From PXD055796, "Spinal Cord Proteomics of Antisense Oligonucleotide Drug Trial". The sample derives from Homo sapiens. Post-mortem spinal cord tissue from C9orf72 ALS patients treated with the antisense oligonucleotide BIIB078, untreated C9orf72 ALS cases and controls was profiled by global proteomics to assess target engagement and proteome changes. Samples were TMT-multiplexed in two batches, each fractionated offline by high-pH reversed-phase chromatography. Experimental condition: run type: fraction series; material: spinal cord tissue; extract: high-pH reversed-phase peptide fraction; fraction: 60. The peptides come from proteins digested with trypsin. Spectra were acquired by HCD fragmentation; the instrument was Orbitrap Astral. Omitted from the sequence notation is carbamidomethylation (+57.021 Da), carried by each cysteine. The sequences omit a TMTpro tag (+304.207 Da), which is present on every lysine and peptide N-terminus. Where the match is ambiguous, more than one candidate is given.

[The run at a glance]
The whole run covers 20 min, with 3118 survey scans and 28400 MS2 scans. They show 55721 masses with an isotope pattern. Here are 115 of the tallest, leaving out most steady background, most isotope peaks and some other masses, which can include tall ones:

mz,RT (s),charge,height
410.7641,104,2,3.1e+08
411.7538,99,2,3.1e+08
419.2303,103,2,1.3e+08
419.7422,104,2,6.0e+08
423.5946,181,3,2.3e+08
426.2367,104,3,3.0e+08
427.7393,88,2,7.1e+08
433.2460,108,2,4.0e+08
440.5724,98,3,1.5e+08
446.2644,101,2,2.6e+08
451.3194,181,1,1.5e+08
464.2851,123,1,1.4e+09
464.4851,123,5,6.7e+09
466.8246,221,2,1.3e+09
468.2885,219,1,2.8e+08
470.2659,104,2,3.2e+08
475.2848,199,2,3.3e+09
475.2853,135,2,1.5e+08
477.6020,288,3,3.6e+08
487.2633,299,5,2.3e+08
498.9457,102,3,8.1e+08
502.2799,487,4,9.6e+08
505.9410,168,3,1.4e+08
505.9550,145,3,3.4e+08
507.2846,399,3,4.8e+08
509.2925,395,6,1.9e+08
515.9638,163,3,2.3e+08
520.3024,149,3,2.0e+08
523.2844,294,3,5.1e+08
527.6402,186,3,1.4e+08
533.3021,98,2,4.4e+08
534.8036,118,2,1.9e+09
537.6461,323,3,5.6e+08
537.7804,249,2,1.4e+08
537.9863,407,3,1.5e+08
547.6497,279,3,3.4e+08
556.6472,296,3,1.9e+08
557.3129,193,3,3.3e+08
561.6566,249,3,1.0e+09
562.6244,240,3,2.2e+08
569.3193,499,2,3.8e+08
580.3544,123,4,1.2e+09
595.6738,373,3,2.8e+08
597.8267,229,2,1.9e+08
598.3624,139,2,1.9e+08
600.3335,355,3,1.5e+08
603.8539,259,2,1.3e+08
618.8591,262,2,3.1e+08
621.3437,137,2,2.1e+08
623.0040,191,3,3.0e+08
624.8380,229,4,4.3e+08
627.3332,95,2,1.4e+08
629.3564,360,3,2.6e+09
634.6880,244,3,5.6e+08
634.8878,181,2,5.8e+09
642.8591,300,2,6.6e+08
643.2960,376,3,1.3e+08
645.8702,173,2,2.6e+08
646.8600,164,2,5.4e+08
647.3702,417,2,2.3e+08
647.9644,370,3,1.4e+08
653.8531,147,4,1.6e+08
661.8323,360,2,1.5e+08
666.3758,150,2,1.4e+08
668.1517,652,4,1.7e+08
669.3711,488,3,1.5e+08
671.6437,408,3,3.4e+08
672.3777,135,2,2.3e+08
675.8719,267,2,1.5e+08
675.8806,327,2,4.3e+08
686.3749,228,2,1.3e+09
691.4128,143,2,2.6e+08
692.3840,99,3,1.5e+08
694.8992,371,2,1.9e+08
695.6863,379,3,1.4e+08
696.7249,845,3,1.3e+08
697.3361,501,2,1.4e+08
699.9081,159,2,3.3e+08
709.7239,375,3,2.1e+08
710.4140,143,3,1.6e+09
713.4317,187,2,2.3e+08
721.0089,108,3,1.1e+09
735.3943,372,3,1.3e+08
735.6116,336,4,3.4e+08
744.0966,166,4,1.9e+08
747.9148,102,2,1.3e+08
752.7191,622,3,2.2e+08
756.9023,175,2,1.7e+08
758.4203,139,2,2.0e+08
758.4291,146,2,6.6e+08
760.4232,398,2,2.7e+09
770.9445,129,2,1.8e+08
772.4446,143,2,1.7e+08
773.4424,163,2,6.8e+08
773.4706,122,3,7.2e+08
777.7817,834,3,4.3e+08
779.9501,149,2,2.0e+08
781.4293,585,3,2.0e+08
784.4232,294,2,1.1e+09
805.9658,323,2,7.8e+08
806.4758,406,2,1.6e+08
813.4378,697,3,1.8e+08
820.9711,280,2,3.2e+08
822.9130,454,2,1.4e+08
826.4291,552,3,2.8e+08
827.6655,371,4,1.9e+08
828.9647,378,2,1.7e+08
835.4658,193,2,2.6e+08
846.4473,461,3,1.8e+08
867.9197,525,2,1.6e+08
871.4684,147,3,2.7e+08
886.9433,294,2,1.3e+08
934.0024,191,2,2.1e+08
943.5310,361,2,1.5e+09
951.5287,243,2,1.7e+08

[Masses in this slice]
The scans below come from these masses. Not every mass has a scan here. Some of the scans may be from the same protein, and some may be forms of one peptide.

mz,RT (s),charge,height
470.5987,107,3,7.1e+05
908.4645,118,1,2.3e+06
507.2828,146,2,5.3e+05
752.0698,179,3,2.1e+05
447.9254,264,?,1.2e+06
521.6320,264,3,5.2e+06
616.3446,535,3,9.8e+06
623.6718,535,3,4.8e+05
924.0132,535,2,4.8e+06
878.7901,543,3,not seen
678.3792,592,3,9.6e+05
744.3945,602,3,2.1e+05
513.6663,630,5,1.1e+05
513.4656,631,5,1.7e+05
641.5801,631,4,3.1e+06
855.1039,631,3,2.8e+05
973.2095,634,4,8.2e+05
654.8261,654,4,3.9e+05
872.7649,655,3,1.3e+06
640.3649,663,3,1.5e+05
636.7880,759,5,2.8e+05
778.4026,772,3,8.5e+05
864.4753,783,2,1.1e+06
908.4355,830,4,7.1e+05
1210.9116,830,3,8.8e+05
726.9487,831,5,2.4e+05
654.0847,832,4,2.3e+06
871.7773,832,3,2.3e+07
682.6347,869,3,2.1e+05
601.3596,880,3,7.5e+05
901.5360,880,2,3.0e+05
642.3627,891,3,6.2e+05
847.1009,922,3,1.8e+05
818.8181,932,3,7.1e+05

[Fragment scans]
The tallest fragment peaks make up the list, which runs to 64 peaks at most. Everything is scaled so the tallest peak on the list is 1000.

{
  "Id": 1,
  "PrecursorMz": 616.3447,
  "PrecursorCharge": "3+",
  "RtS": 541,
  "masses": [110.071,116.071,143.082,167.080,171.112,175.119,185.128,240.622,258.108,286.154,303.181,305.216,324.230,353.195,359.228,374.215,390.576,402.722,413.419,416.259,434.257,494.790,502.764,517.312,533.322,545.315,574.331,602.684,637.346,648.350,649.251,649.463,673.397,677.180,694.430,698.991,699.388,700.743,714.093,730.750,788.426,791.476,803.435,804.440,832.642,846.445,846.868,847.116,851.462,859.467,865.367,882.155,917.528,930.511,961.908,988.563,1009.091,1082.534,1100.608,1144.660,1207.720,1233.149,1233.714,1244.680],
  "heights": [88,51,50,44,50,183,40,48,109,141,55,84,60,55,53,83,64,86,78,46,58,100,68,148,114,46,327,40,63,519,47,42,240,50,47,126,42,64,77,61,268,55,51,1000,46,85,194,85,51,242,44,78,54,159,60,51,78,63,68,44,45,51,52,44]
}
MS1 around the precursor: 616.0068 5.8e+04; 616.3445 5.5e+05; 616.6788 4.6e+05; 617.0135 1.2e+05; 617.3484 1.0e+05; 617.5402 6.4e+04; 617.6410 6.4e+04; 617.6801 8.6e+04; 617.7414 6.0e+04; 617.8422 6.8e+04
Leading candidate: EVDVGLAADVGTLQR [secure]
Source protein: Delta(3,5)-Delta(2,4)-dienoyl-CoA isomerase, mitochondrial (ECH1, Q13011)
Identified fragments:
- 175.12: y1
- 303.18: y2
- 416.26: y3
- 517.31: y4
- 574.33: y5
- 673.40: y6
- 788.43: y7
- 859.47: y8
- 930.51: y9
- 1100.61: y11
- 434.26: b1
- 533.32: b2
- 648.35: b3
- 804.44: b5
- 917.53: b6
- 988.56: b7
- 286.15: y2-NH3
- 143.08: internal AA
- 171.11: internal GL
- 185.13: internal LA
- 258.11: internal AAD
- 305.22: intact tag

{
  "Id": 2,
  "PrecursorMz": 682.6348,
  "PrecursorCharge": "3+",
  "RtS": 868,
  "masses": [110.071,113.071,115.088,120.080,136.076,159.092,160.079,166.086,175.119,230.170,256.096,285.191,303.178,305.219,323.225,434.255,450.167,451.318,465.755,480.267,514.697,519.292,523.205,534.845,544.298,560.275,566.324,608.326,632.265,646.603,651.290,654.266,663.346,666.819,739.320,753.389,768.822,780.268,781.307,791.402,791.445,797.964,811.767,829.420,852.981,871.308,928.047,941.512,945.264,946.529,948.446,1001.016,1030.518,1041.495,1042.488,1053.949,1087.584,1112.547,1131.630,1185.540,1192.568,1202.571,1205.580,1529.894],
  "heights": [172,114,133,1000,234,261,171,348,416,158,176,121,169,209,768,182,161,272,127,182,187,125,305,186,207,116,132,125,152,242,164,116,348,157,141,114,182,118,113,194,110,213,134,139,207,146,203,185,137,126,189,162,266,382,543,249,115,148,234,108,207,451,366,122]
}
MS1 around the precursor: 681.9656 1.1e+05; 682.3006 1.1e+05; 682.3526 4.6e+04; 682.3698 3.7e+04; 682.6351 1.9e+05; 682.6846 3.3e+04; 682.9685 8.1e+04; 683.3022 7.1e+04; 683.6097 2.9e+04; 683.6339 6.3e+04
Leading candidate: unknown

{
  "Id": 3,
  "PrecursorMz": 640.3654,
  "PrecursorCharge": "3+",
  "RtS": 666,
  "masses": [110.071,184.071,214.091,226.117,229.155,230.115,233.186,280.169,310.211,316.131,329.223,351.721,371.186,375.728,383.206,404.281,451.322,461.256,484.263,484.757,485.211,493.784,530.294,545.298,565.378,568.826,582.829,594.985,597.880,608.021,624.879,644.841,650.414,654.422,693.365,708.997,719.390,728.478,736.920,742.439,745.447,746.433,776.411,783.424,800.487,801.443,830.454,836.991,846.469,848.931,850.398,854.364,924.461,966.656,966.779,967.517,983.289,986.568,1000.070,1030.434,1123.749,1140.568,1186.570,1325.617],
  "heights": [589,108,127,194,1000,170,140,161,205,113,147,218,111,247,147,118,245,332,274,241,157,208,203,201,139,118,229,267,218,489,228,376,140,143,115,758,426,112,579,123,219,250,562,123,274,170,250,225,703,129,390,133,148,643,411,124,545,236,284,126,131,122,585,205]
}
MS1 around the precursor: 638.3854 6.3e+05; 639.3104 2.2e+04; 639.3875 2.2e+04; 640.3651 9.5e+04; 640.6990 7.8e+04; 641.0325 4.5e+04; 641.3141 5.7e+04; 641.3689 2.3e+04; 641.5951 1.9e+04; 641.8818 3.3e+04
Leading candidate: VAPEEHPVLLTEAPL [outside chance]
Source protein: Actin, cytoplasmic 2 (ACTG1, P63261) (or a close relative), if the peptide is right
Identified fragments:
- 229.16: y2
- 404.28: b1
- 830.45: b5
- 967.52: b6
- 484.26: b6^2+
- 736.92: b11-H2O^2+
- 801.44: b12-H2O^2+
- 110.07: Imm-H

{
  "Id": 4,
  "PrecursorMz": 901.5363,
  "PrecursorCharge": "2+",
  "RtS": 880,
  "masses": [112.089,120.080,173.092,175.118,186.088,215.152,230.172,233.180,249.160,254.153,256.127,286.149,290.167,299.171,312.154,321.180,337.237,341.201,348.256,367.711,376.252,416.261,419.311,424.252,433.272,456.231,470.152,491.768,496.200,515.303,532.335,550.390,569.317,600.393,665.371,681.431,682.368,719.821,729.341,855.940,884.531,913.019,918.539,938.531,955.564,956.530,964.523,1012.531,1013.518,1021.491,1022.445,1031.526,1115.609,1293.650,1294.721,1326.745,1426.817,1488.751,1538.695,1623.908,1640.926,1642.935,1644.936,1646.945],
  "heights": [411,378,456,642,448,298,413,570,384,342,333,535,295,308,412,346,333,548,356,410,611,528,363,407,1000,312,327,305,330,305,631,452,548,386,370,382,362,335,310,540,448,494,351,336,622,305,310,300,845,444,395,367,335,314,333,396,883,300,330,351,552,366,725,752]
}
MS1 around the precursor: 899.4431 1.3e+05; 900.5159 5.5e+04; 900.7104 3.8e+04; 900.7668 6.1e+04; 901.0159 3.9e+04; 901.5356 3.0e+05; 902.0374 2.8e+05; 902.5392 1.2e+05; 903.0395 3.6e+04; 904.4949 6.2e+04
Leading candidate: AGVMALANLLQIQR [secure]
Source protein: RNA transcription, translation and transport factor protein (RTRAF, Q9Y224)
Identified fragments:
- 175.12: y1
- 416.26: y3
- 884.53: y7
- 955.56: y8
- 1426.82: y13
- 376.25: b1
- 433.27: b2
- 532.34: b3
- 918.54: b7
- 286.15: y2-NH3
- 938.53: y8-NH3
- 348.26: a1
- 299.17: internal LAN

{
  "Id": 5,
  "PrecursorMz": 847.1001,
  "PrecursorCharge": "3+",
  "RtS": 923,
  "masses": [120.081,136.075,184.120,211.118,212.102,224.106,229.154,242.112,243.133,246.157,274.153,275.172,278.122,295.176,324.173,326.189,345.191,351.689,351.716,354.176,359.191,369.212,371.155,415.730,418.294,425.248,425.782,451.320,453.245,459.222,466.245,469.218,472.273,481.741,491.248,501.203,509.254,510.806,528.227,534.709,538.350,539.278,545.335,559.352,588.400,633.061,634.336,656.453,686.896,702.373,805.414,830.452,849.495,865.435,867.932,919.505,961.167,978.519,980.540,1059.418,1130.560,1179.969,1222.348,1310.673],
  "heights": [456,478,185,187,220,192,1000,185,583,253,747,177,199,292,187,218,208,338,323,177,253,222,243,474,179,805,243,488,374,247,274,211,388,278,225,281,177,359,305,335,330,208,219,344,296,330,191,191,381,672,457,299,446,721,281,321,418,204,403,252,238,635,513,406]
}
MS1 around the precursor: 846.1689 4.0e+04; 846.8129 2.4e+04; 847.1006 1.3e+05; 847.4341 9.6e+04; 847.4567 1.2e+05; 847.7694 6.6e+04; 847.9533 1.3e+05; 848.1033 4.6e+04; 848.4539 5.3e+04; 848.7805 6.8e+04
Leading candidate: GPNEYIQEIEFENLSPGSVI [uncertain]
Source protein: Glycogen debranching enzyme (AGL, P35573), if the peptide is right
Identified fragments:
- 472.27: y5
- 702.37: b4
- 865.44: b5
- 978.52: b6
- 545.34: a3
- 120.08: Imm-F
- 136.08: Imm-Y

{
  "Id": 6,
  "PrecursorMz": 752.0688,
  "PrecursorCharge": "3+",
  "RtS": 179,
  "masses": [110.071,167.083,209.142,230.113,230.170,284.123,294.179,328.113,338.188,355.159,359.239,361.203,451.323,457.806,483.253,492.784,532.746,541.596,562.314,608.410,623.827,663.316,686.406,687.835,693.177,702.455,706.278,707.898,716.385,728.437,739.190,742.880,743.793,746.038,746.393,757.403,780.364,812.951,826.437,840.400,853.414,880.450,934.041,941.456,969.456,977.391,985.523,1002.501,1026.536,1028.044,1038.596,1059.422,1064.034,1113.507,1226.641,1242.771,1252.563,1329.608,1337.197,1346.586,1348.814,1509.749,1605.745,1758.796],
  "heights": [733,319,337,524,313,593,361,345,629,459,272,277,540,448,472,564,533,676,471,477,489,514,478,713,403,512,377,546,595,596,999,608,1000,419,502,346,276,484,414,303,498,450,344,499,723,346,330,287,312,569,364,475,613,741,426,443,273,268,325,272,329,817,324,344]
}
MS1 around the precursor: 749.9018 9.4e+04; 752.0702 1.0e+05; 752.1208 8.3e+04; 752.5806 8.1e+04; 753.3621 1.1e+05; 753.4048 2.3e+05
Leading candidate: QEYDESGPSIVHR[Deamidated]K [probable]
Source protein: Actin, cytoplasmic 2 (ACTG1, P63261) (or a close relative)
Identified fragments:
- 451.32: y1
- 608.41: y2
- 707.90: y10^2+
- 562.31: b2
- 840.40: b4
- 969.46: b5
- 1113.51: b7
- 1509.75: b11
- 728.44: y3-NH3
- 941.46: a5
- 746.39: precursor-NH3^3+
- 110.07: Imm-H

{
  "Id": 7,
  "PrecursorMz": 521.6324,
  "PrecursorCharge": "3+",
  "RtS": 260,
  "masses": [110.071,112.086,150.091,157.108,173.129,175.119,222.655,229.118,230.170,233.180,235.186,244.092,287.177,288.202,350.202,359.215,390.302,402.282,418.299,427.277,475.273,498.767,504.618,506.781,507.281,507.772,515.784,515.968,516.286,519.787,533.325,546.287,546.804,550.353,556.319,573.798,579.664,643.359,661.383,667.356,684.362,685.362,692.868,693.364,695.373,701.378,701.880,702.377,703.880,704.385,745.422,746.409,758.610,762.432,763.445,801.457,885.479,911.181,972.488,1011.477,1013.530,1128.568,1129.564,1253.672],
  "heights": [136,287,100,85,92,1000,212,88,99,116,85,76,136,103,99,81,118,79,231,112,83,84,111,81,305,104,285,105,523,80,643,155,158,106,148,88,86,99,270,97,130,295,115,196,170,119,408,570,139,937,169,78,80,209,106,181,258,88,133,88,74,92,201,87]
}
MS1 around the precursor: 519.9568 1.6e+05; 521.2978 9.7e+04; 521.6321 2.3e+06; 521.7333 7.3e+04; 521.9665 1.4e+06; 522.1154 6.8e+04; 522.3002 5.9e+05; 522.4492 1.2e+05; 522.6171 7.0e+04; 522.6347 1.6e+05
Leading candidate: IDQTVEELRR [secure]
Source protein: Apolipoprotein A-IV (APOA4, P06727)
Identified fragments:
- 175.12: y1
- 222.66: y3^2+
- 287.18: y4^2+
- 801.46: y6
- 515.78: y8^2+
- 418.30: b1
- 533.33: b2
- 661.38: b3
- 762.43: b4
- 157.11: y1-H2O
- 427.28: y3-NH3
- 556.32: y4-NH3
- 685.36: y5-NH3
- 885.48: y7-NH3
- 1013.53: y8-NH3
- 506.78: y8-H2O^2+
- 1128.57: y9-NH3
- 390.30: a1
- 229.12: internal VE
- 244.09: internal DQ
- 112.09: Imm-R-NH3

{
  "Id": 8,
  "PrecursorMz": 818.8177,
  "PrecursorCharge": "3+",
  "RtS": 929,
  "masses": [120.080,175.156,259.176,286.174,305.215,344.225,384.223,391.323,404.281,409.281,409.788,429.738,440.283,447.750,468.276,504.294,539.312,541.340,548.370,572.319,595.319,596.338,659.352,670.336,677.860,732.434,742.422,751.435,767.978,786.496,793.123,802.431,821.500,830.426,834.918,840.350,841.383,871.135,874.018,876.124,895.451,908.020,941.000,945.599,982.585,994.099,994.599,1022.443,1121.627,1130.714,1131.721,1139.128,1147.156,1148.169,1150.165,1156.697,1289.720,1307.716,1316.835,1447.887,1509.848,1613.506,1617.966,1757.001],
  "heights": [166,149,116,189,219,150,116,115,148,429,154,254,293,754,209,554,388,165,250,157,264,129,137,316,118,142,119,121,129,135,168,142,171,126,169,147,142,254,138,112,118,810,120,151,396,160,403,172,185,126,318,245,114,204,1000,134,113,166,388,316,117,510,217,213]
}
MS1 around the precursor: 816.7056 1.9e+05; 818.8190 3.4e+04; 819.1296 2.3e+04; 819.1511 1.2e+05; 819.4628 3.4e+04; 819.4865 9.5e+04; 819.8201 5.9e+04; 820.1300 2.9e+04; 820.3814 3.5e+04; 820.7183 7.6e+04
Leading candidate: YAGLQGLMSVLAEIRPK [secure]
Source protein: Glycogen debranching enzyme (AGL, P35573)
Identified fragments:
- 548.37: y2
- 409.28: y4^2+
- 1130.71: y7
- 1316.84: y9
- 1447.89: y10
- 1617.97: y12
- 994.10: y16^2+
- 468.28: b1
- 539.31: b2
- 596.34: b3
- 344.23: y3-NH3^2+
- 1307.72: b10-NH3
- 440.28: a1
- 305.22: intact tag

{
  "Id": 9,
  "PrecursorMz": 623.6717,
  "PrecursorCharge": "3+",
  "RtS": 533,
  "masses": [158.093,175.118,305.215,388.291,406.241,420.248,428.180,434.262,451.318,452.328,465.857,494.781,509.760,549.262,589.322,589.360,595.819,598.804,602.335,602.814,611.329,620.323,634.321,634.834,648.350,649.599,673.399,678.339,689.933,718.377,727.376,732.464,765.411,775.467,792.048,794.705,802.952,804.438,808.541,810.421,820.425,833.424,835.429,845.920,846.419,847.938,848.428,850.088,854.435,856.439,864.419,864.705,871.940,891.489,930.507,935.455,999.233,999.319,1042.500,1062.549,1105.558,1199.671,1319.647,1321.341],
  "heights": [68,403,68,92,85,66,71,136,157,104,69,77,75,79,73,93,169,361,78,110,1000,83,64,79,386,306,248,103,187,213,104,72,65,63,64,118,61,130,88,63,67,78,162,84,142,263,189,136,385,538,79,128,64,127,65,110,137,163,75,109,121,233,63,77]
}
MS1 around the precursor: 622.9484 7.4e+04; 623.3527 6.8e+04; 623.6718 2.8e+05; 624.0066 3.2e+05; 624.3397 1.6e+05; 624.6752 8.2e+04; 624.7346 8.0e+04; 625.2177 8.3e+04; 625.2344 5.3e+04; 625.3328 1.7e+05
Leading candidate: EVDVGLAADVGTLQR plus a sodium ion in place of a proton (+21.982 Da), site not determined [uncertain]
Source protein: Delta(3,5)-Delta(2,4)-dienoyl-CoA isomerase, mitochondrial (ECH1, Q13011), if the peptide is right
Identified fragments:
- 175.12: y1
- 673.40: y6
- 611.33: y12^2+
- 718.38: y14^2+
- 648.35: b3
- 804.44: b5
- 158.09: y1-NH3
- 864.42: y8-NH3
- 935.46: y9-NH3
- 1105.56: y11-NH3
- 602.81: y12-NH3^2+
- 1319.65: y13-NH3
- 305.22: intact tag

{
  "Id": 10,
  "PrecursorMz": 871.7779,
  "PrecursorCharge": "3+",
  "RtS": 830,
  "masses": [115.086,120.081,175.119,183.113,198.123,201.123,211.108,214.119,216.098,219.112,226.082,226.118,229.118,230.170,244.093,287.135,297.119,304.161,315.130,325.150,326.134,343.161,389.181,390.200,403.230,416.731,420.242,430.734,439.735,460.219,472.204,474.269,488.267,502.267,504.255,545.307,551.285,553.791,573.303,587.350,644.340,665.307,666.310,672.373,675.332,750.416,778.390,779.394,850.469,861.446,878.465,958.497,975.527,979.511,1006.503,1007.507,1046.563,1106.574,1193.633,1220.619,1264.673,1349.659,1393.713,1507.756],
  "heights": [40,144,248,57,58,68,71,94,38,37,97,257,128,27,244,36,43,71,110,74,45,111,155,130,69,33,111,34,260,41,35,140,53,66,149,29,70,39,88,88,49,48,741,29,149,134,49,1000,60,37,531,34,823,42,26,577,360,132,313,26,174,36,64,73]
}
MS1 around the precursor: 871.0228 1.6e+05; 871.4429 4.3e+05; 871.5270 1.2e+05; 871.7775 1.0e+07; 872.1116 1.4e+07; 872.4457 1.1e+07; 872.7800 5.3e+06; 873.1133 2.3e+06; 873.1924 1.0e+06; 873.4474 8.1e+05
Leading candidate: DMDLVEVNEAFAPQYLAVER [secure]
Source protein: 3-ketoacyl-CoA thiolase, mitochondrial (ACAA2, P42765)
Identified fragments:
- 175.12: y1
- 304.16: y2
- 403.23: y3
- 474.27: y4
- 587.35: y5
- 750.42: y6
- 975.53: y8
- 488.27: y8^2+
- 1046.56: y9
- 1193.63: y10
- 1264.67: y11
- 1393.71: y12
- 1507.76: y13
- 420.24: b1
- 551.29: b2
- 666.31: b3
- 779.39: b4
- 878.47: b5
- 1007.51: b6
- 1106.57: b7
- 1220.62: b8
- 1349.66: b9
- 287.14: y2-NH3
- 861.45: y7-NH3
- 430.73: y7-H2O^2+
- 958.50: y8-NH3
- 850.47: a5
- 979.51: a6
- 198.12: internal PQ-CO
- 201.12: internal DL-CO
- 214.12: internal VN
- 216.10: internal NE-CO
- 219.11: internal AF
- 226.08: internal NE-H2O
- 226.12: internal PQ
- 229.12: internal DL
- 244.09: internal NE
- 297.12: internal NEA-H2O
- 315.13: internal NEA
- 325.15: internal EVN-H2O
- 343.16: internal EVN
- 389.18: internal PQY
- 460.22: internal APQY
- 472.20: internal EVNE
- 502.27: internal PQYL
- 573.30: internal PQYLA
- 672.37: internal PQYLAV
- 120.08: Imm-F

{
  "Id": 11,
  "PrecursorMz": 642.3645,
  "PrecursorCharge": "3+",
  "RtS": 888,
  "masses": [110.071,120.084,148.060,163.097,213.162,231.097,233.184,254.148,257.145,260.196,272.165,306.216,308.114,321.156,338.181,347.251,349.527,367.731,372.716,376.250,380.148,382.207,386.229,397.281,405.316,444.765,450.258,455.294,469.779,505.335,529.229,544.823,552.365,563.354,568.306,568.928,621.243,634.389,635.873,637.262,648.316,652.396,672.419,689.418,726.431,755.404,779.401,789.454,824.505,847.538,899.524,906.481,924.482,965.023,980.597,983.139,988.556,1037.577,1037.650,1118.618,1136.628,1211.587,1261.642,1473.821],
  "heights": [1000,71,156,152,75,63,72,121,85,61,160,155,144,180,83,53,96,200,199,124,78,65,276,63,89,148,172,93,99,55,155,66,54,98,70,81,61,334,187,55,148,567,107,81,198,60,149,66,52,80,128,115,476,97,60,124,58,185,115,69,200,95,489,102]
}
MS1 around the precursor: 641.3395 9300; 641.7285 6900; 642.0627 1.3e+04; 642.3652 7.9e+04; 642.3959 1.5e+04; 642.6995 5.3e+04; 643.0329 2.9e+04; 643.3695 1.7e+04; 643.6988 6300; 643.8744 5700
Leading candidate: FLSHVISALVSEYR [secure]
Source protein: Hemoglobin subunit theta-1 (HBQ1, P09105) (or a close relative)
Identified fragments:
- 338.18: y2
- 924.48: y8
- 1136.63: y10
- 652.40: b3
- 789.45: b4
- 444.77: b5^2+
- 544.82: b7^2+
- 321.16: y2-NH3
- 1118.62: y10-H2O
- 634.39: b3-H2O
- 386.23: b4-H2O^2+
- 110.07: Imm-H

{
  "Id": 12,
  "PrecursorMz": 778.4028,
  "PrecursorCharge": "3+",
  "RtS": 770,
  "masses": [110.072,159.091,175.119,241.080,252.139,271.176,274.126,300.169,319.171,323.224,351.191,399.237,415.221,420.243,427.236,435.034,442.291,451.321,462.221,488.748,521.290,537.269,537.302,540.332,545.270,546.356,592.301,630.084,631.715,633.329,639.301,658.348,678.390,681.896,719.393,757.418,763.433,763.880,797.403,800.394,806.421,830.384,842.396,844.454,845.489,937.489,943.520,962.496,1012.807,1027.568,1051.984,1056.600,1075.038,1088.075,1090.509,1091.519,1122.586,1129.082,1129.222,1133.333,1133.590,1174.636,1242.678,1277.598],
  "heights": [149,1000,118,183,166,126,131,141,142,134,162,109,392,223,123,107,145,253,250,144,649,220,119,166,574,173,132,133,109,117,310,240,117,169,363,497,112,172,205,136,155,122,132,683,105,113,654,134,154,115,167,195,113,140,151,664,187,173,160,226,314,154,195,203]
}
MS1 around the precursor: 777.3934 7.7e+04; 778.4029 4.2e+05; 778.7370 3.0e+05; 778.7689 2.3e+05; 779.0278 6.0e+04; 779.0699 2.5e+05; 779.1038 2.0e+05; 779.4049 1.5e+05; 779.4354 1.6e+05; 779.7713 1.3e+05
Leading candidate: DTPTQEDWLVSVLPEGSR [secure]
Source protein: Xaa-Pro aminopeptidase 1 (XPNPEP1, Q9NQW7)
Identified fragments:
- 175.12: y1
- 319.17: y3
- 545.27: y5
- 658.35: y6
- 757.42: y7
- 844.45: y8
- 943.52: y9
- 1056.60: y10
- 1242.68: y11
- 420.24: b1
- 521.29: b2
- 719.39: b4
- 1091.52: b7
- 1277.60: b8
- 300.17: internal WL
- 399.24: internal WLV
- 159.09: Imm-W

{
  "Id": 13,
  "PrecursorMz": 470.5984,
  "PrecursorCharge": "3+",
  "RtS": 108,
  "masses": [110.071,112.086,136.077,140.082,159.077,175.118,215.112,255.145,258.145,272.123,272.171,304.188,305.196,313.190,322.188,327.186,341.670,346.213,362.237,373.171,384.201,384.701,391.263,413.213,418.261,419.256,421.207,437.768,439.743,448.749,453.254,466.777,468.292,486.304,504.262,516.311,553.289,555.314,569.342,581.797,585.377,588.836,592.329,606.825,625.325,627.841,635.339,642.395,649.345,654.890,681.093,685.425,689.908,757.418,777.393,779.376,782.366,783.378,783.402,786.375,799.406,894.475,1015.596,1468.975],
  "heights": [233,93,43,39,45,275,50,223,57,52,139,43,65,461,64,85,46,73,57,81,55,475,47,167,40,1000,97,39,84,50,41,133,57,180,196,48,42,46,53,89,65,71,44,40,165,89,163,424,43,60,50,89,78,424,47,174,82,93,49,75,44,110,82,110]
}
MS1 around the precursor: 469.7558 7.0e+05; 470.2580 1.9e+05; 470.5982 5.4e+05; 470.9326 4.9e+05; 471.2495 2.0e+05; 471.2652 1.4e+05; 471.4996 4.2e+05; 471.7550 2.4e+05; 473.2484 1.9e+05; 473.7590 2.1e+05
Leading candidate: GGPHDGVTIPR [secure]
Source protein: E3 ubiquitin-protein ligase HECW1 (HECW1, Q76N89)
Identified fragments:
- 175.12: y1
- 272.17: y2
- 486.30: y4
- 585.38: y5
- 642.40: y6
- 757.42: y7
- 894.48: y8
- 362.24: b1
- 419.26: b2
- 516.31: b3
- 327.19: b4^2+
- 384.70: b5^2+
- 413.21: b6^2+
- 255.15: y2-NH3
- 468.29: y4-H2O
- 313.19: y6-NH3^2+
- 504.26: b8-H2O^2+
- 391.26: a2
- 258.15: internal GVT
- 272.12: internal DGV
- 373.17: internal DGVT
- 110.07: Imm-H
- 112.09: Imm-R-NH3

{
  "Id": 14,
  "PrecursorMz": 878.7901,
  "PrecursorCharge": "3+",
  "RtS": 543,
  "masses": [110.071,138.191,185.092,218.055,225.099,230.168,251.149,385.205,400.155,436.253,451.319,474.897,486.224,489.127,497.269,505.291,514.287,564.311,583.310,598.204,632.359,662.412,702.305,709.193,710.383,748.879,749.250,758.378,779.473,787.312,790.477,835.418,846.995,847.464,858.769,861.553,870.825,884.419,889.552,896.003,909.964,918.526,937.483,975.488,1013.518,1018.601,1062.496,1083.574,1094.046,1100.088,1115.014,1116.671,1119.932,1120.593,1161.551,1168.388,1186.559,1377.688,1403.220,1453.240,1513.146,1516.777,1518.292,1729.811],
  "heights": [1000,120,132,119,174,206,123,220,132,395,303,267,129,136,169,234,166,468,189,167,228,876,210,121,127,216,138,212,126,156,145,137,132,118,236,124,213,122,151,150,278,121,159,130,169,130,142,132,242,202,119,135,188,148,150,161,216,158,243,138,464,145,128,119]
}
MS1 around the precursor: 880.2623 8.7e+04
Leading candidate: MQLLVEDEDHLETDPNK [secure]
Source protein: GTPase-activating protein and VPS9 domain-containing protein 1 (GAPVD1, Q14C86)
Identified fragments:
- 451.32: y1
- 662.41: y3
- 436.25: b1
- 564.31: b2
- 790.48: b4
- 889.55: b5
- 1018.60: b6
- 1377.69: b9
- 748.88: b10-H2O^2+
- 861.55: a5
- 110.07: Imm-H

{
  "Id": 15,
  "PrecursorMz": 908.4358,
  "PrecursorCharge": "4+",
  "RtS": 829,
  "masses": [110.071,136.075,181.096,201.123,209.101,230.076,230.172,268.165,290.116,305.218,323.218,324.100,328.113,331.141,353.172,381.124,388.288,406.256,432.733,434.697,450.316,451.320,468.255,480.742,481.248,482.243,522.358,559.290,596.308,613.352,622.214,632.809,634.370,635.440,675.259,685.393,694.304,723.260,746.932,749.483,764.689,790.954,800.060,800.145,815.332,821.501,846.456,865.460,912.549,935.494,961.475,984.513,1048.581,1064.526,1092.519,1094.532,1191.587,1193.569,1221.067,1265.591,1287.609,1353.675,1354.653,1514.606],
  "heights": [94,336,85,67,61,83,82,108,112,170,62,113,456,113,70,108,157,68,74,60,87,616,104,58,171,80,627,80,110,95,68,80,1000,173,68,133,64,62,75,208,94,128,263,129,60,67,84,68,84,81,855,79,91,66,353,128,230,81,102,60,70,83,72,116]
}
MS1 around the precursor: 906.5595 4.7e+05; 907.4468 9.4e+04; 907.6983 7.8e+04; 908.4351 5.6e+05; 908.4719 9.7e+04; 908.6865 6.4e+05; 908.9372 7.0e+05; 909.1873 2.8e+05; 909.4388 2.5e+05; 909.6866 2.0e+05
Leading candidate: TLDPDDMVYCGIYDNALDNDNYNLAK [probable]
Source protein: Glycogen debranching enzyme (AGL, P35573)
Identified fragments:
- 451.32: y1
- 522.36: y2
- 635.44: y3
- 749.48: y4
- 912.55: y5
- 406.26: b1
- 634.37: b3
- 846.46: b5
- 961.48: b6
- 1092.52: b7
- 1191.59: b8
- 1354.65: b9
- 1353.68: y9-NH3
- 1064.53: a7
- 230.08: internal DN
- 324.10: internal YC
- 328.11: internal DPD
- 331.14: internal CGI
- 381.12: internal YCG
- 136.08: Imm-Y

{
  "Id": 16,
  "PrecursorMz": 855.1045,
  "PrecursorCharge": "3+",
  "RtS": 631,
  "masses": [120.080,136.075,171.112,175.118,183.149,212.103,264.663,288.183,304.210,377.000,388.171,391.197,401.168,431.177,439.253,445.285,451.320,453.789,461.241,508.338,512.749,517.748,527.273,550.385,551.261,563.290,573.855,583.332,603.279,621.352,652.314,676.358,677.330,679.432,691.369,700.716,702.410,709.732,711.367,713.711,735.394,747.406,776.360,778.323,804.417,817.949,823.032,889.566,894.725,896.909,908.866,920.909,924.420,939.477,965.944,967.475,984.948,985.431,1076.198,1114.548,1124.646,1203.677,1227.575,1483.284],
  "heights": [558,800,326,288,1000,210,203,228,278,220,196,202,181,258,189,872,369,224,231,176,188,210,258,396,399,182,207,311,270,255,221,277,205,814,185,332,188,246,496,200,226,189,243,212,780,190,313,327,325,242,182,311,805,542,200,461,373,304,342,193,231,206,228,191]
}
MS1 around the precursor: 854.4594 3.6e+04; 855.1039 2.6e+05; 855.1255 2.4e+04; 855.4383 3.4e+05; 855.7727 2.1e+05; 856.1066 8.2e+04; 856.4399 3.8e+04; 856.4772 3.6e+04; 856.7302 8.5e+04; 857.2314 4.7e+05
Leading candidate: AANDAGYFNDEMAPIEVK [secure]
Source protein: 3-ketoacyl-CoA thiolase, mitochondrial (ACAA2, P42765)
Identified fragments:
- 451.32: y1
- 550.39: y2
- 679.43: y3
- 889.57: y5
- 445.29: y5^2+
- 676.36: b4
- 804.42: b6
- 967.48: b7
- 1114.55: b8
- 439.25: internal PIEV
- 120.08: Imm-F
- 136.08: Imm-Y

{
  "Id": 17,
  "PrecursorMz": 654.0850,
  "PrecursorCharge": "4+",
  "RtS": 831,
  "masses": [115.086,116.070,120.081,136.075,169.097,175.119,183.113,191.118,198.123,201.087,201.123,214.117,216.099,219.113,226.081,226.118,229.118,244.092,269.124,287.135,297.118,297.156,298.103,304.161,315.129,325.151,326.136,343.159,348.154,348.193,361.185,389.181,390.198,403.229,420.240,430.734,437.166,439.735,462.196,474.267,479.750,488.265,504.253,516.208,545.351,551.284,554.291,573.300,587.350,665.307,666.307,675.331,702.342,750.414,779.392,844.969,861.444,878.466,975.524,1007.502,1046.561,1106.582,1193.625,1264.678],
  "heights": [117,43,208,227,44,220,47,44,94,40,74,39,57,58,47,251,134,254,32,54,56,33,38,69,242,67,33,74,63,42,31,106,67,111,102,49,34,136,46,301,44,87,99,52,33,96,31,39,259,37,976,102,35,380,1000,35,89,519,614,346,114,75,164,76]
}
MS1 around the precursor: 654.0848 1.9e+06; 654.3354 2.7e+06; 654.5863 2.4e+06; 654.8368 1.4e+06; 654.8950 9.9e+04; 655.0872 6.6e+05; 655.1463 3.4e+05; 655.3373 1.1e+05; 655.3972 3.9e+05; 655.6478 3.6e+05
The same neutral mass as scan 10, in a different charge state and at about the same time. Shared peaks include scan 10's y3, y4, y5, y6, y8, y8^2+, y9 and y10.
Leading candidate: DMDLVEVNEAFAPQYLAVER [secure]
Source protein: 3-ketoacyl-CoA thiolase, mitochondrial (ACAA2, P42765)
Identified fragments:
- 175.12: y1
- 304.16: y2
- 403.23: y3
- 474.27: y4
- 587.35: y5
- 750.41: y6
- 439.74: y7^2+
- 975.52: y8
- 488.27: y8^2+
- 1046.56: y9
- 1193.63: y10
- 420.24: b1
- 551.28: b2
- 666.31: b3
- 779.39: b4
- 878.47: b5
- 1007.50: b6
- 287.14: y2-NH3
- 861.44: y7-NH3
- 430.73: y7-H2O^2+
- 479.75: y8-NH3^2+
- 169.10: internal AP
- 191.12: internal AF-CO
- 198.12: internal PQ-CO
- 201.09: internal EA
- 201.12: internal DL-CO
- 214.12: internal VN
- 216.10: internal NE-CO
- 219.11: internal AF
- 226.08: internal NE-H2O
- 226.12: internal PQ
- 229.12: internal DL
- 244.09: internal NE
- 297.12: internal NEA-H2O
- 297.16: internal APQ
- 315.13: internal NEA
- 325.15: internal EVN-H2O
- 343.16: internal EVN
- 348.15: internal EAF
- 348.19: internal YLA
- 389.18: internal PQY
- 462.20: internal NEAF
- 573.30: internal PQYLA
- 120.08: Imm-F
- 136.08: Imm-Y

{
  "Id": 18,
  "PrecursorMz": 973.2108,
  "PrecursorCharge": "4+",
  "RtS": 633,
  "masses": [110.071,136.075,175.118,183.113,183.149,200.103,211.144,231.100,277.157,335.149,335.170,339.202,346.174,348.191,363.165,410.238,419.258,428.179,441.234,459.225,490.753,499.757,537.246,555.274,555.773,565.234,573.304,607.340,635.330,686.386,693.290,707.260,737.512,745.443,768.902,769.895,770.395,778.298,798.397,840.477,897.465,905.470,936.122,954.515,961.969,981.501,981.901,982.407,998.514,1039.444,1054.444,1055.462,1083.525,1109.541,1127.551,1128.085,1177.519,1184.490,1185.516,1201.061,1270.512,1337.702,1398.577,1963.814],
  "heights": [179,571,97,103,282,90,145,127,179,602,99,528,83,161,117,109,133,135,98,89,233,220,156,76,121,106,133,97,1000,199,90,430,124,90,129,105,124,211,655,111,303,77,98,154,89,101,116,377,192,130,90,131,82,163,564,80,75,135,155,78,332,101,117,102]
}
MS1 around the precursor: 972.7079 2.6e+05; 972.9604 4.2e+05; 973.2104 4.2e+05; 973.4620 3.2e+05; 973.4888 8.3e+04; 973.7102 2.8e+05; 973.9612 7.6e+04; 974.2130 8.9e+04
Leading candidate: NSEYVTEPIQAYIIPSGDAHQSEYIAPCDCR as its M+2 isotope [secure]
Source protein: Xaa-Pro aminopeptidase 1 (XPNPEP1, Q9NQW7)
Identified fragments:
- 175.12: y1
- 335.15: y2
- 707.26: y5
- 778.30: y6
- 1054.44: y8
- 1270.51: y10
- 1398.58: y11
- 981.90: y17^2+
- 419.26: b1
- 635.33: b3
- 798.40: b4
- 897.47: b5
- 998.51: b6
- 1127.55: b7
- 1337.70: b9
- 1109.54: b7-H2O
- 607.34: a3
- 770.40: a4
- 183.15: internal PI-CO
- 200.10: internal QA
- 211.14: internal PI
- 231.10: internal TE
- 277.16: internal YI
- 339.20: internal PIQ
- 348.19: internal AYI
- 363.17: internal QAY
- 410.24: internal PIQA
- 428.18: internal PSGDA
- 441.23: internal TEPI
- 565.23: internal PSGDAH
- 573.30: internal PIQAY
- 686.39: internal PIQAYI
- 110.07: Imm-H
- 136.08: Imm-Y
- 982.41: y17^2+ isotope

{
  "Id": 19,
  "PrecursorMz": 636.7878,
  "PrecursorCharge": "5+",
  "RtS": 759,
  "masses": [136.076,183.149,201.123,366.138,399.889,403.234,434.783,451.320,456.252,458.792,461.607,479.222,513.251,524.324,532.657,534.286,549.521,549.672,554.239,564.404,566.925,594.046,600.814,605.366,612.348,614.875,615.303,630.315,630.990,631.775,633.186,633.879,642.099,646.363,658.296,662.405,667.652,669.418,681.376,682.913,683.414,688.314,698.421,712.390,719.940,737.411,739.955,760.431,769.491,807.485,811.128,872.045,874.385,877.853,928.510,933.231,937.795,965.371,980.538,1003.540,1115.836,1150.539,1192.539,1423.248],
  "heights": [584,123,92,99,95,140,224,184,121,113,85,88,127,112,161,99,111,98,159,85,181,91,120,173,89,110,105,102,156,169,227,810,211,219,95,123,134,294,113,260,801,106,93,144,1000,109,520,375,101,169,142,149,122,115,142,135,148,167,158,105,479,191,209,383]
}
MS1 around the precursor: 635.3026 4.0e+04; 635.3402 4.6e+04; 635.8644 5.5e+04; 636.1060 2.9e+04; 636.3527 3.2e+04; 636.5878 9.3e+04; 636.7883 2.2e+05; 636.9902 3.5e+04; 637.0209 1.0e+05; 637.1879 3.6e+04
Leading candidate: MKPLMGVIYVPLTDKEK as its M+1 isotope [secure]
Source protein: Protein-L-isoaspartate(D-aspartate) O-methyltransferase (PCMT1, P22061)
Identified fragments:
- 451.32: y1
- 614.88: y5^2+
- 719.94: y7^2+
- 434.78: b2^2+
- 605.37: b5^2+
- 633.88: b6^2+
- 683.41: b7^2+
- 739.96: b8^2+
- 662.41: y6-H2O^2+
- 633.19: precursor-NH3^5+
- 136.08: Imm-Y

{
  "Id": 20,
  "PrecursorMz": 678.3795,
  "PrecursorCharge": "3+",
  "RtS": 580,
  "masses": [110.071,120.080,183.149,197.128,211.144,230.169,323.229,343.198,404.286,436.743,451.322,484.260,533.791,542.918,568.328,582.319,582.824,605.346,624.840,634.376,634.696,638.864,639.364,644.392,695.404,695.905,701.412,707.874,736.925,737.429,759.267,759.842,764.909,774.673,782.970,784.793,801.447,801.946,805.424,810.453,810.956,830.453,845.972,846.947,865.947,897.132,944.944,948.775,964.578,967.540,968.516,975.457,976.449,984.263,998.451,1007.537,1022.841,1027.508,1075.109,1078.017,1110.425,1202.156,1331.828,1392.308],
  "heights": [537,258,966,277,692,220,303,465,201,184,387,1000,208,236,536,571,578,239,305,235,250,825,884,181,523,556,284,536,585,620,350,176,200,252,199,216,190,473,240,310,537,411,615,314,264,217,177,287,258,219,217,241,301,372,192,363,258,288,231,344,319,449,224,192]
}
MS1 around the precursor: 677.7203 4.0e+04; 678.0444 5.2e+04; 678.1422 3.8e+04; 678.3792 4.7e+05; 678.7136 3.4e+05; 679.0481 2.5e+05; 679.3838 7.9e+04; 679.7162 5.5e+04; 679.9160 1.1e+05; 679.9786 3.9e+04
Leading candidate: VAPEEHPVLLTEAPLN [secure]
Source protein: Actin, cytoplasmic 2 (ACTG1, P63261) (or a close relative)
Identified fragments:
- 343.20: y3
- 404.29: b1
- 701.41: b4
- 830.45: b5
- 484.26: b6^2+
- 582.32: b8^2+
- 638.86: b9^2+
- 695.40: b10^2+
- 810.45: b12^2+
- 845.97: b13^2+
- 736.93: b11-H2O^2+
- 801.45: b12-H2O^2+
- 110.07: Imm-H
- 582.82: b8^2+ isotope
- 639.36: b9^2+ isotope
- 695.91: b10^2+ isotope
- 737.43: b11-H2O^2+ isotope
- 810.96: b12^2+ isotope

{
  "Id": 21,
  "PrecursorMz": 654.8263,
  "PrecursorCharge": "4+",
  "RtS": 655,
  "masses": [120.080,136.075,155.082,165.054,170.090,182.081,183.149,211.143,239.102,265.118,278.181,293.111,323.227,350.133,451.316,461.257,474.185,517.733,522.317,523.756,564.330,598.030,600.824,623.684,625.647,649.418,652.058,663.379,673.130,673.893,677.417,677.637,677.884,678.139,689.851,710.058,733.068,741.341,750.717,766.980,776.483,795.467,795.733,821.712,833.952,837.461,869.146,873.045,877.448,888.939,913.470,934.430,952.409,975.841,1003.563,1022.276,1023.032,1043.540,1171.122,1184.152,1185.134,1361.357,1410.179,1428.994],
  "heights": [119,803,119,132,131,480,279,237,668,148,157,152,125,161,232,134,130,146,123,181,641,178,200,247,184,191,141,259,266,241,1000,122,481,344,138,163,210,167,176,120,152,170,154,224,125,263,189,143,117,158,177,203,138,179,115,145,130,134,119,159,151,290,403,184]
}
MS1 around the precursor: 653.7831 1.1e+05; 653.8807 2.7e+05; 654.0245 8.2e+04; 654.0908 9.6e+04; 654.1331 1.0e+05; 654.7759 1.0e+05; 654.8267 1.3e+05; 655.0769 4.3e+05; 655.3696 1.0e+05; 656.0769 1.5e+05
Leading candidate: TTGIVMDSGDGVTHTVPIYEGY [probable]
Source protein: Actin, cytoplasmic 2 (ACTG1, P63261) (or a close relative)
Identified fragments:
- 182.08: y1
- 239.10: y2
- 741.34: y6
- 564.33: b3
- 677.42: b4
- 776.48: b5
- 888.94: b15^2+
- 1043.54: b18^2+
- 350.13: y3-H2O
- 649.42: a4
- 136.08: Imm-Y

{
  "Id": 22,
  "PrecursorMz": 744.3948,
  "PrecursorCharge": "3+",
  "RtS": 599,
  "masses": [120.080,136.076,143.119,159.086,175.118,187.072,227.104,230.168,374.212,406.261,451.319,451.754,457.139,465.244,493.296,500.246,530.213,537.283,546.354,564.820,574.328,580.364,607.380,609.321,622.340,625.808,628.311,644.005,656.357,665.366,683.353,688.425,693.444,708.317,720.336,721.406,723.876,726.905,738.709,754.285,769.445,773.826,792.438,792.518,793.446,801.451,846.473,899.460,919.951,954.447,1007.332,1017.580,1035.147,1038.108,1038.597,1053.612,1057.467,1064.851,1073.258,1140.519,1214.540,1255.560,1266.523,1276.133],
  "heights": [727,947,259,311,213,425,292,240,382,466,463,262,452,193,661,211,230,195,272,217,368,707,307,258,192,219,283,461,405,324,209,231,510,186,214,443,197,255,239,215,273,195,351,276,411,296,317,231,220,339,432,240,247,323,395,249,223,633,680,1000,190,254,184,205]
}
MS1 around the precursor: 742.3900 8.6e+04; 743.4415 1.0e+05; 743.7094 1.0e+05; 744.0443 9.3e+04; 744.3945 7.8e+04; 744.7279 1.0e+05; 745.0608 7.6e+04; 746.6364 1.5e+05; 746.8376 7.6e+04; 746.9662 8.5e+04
Leading candidate: SSWSSDEGIGEVLEK [secure]
Source protein: Transmembrane protein 94 (TMEM94, Q12767)
Identified fragments:
- 451.32: y1
- 580.36: y2
- 693.44: y3
- 792.52: y4
- 665.37: b3
- 954.45: b6
- 1140.52: b8
- 738.71: precursor-NH3^3+

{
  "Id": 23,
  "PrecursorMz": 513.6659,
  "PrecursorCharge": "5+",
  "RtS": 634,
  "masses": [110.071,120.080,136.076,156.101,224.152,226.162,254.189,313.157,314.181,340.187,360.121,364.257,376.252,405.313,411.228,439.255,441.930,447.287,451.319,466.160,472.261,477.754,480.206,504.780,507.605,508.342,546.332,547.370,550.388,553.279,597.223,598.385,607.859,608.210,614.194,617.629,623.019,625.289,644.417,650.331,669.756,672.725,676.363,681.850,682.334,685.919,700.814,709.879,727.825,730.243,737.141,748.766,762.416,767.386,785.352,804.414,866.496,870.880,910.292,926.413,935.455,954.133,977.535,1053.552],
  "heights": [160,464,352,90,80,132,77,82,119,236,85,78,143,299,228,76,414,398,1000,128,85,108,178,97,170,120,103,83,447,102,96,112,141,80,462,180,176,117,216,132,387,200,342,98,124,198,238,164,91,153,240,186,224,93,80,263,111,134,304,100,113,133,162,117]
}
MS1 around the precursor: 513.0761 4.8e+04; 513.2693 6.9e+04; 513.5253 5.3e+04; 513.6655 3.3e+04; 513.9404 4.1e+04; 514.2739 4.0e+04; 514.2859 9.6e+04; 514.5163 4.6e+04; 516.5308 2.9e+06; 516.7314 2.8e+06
Leading candidate: AANDAGYFNDEMAPIEVK as its M+1 isotope [favoured]
Source protein: 3-ketoacyl-CoA thiolase, mitochondrial (ACAA2, P42765), if the peptide is right
Identified fragments:
- 451.32: y1
- 226.16: y1^2+
- 550.39: y2
- 546.33: y7^2+
- 376.25: b1
- 447.29: b2
- 676.36: b4
- 804.41: b6
- 935.46: y14-H2O^2+
- 340.19: internal PIE
- 439.26: internal PIEV
- 120.08: Imm-F
- 136.08: Imm-Y

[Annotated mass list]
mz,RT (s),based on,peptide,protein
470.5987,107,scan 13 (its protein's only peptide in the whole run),GGPHDGVTIPR,HECW1 (rests on one peptide)
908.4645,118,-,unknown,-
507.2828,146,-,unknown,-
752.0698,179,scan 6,QEYDESGPSIVHR[Deamidated]K,ACTG1 (or a close relative)
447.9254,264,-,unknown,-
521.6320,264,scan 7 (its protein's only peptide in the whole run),IDQTVEELRR,APOA4 (rests on one peptide)
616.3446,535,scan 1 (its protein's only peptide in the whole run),EVDVGLAADVGTLQR,ECH1 (rests on one peptide)
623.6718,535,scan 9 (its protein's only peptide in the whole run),EVDVGLAADVGTLQR with a sodium ion in place of a proton (+21.982 Da); the site is not settled (only a guess),"ECH1, if the peptide is right (rests on one peptide)"
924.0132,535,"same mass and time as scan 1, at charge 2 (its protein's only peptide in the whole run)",EVDVGLAADVGTLQR,ECH1 (rests on one peptide)
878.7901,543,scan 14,MQLLVEDEDHLETDPNK,GAPVD1
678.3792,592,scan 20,VAPEEHPVLLTEAPLN,ACTG1 (or a close relative)
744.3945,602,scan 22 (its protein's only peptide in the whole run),SSWSSDEGIGEVLEK,TMEM94 (rests on one peptide)
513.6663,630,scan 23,AANDAGYFNDEMAPIEVK as its M+1 isotope (uncertain),"ACAA2, if the peptide is right"
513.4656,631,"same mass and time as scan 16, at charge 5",AANDAGYFNDEMAPIEVK,ACAA2
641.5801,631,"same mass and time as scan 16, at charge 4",AANDAGYFNDEMAPIEVK,ACAA2
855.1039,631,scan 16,AANDAGYFNDEMAPIEVK,ACAA2
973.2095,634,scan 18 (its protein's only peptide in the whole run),NSEYVTEPIQAYIIPSGDAHQSEYIAPCDCR as its M+2 isotope,XPNPEP1 (rests on one peptide)
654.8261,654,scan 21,TTGIVMDSGDGVTHTVPIYEGY,ACTG1 (or a close relative)
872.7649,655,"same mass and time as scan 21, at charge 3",TTGIVMDSGDGVTHTVPIYEGY,ACTG1 (or a close relative)
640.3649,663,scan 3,VAPEEHPVLLTEAPL (only a guess),"ACTG1 (or a close relative), if the peptide is right"
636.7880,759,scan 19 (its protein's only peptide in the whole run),MKPLMGVIYVPLTDKEK as its M+1 isotope,PCMT1 (rests on one peptide)
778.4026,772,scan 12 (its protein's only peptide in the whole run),DTPTQEDWLVSVLPEGSR,XPNPEP1 (rests on one peptide)
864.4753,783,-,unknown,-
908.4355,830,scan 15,TLDPDDMVYCGIYDNALDNDNYNLAK,AGL
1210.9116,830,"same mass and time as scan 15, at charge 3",TLDPDDMVYCGIYDNALDNDNYNLAK,AGL
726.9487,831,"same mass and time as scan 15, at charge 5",TLDPDDMVYCGIYDNALDNDNYNLAK,AGL
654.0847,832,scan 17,DMDLVEVNEAFAPQYLAVER,ACAA2
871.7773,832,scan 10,DMDLVEVNEAFAPQYLAVER,ACAA2
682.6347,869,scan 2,unknown,-
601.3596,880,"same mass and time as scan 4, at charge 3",AGVMALANLLQIQR,RTRAF
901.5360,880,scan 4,AGVMALANLLQIQR,RTRAF
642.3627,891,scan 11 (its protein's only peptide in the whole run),FLSHVISALVSEYR,HBQ1 (or a close relative) (rests on one peptide)
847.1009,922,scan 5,GPNEYIQEIEFENLSPGSVI (uncertain),"AGL, if the peptide is right"
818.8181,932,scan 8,YAGLQGLMSVLAEIRPK,AGL

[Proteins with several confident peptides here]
- Scans 6, 20 and 21: 3 peptides of Actin, cytoplasmic 2 (ACTG1, P63261). These scans cover residues 96-111, 148-169 and 360-373 of its 375 residues. Each could also come from a close relative. Scan 3 may belong here too.
- Scans 8 and 15: 2 peptides of Glycogen debranching enzyme (AGL, P35573). These scans cover residues 933-949 and 1416-1441 of its 1532 residues. Scan 5 may belong here too.
- Scans 10, 16 and 17: 2 peptides of 3-ketoacyl-CoA thiolase, mitochondrial (ACAA2, P42765). These scans cover residues 192-209 and 313-332 of its 397 residues. Scan 23 may belong here too.
- Scans 12 and 18: 2 peptides of Xaa-Pro aminopeptidase 1 (XPNPEP1, Q9NQW7). These scans cover residues 19-49 and 99-116 of its 623 residues.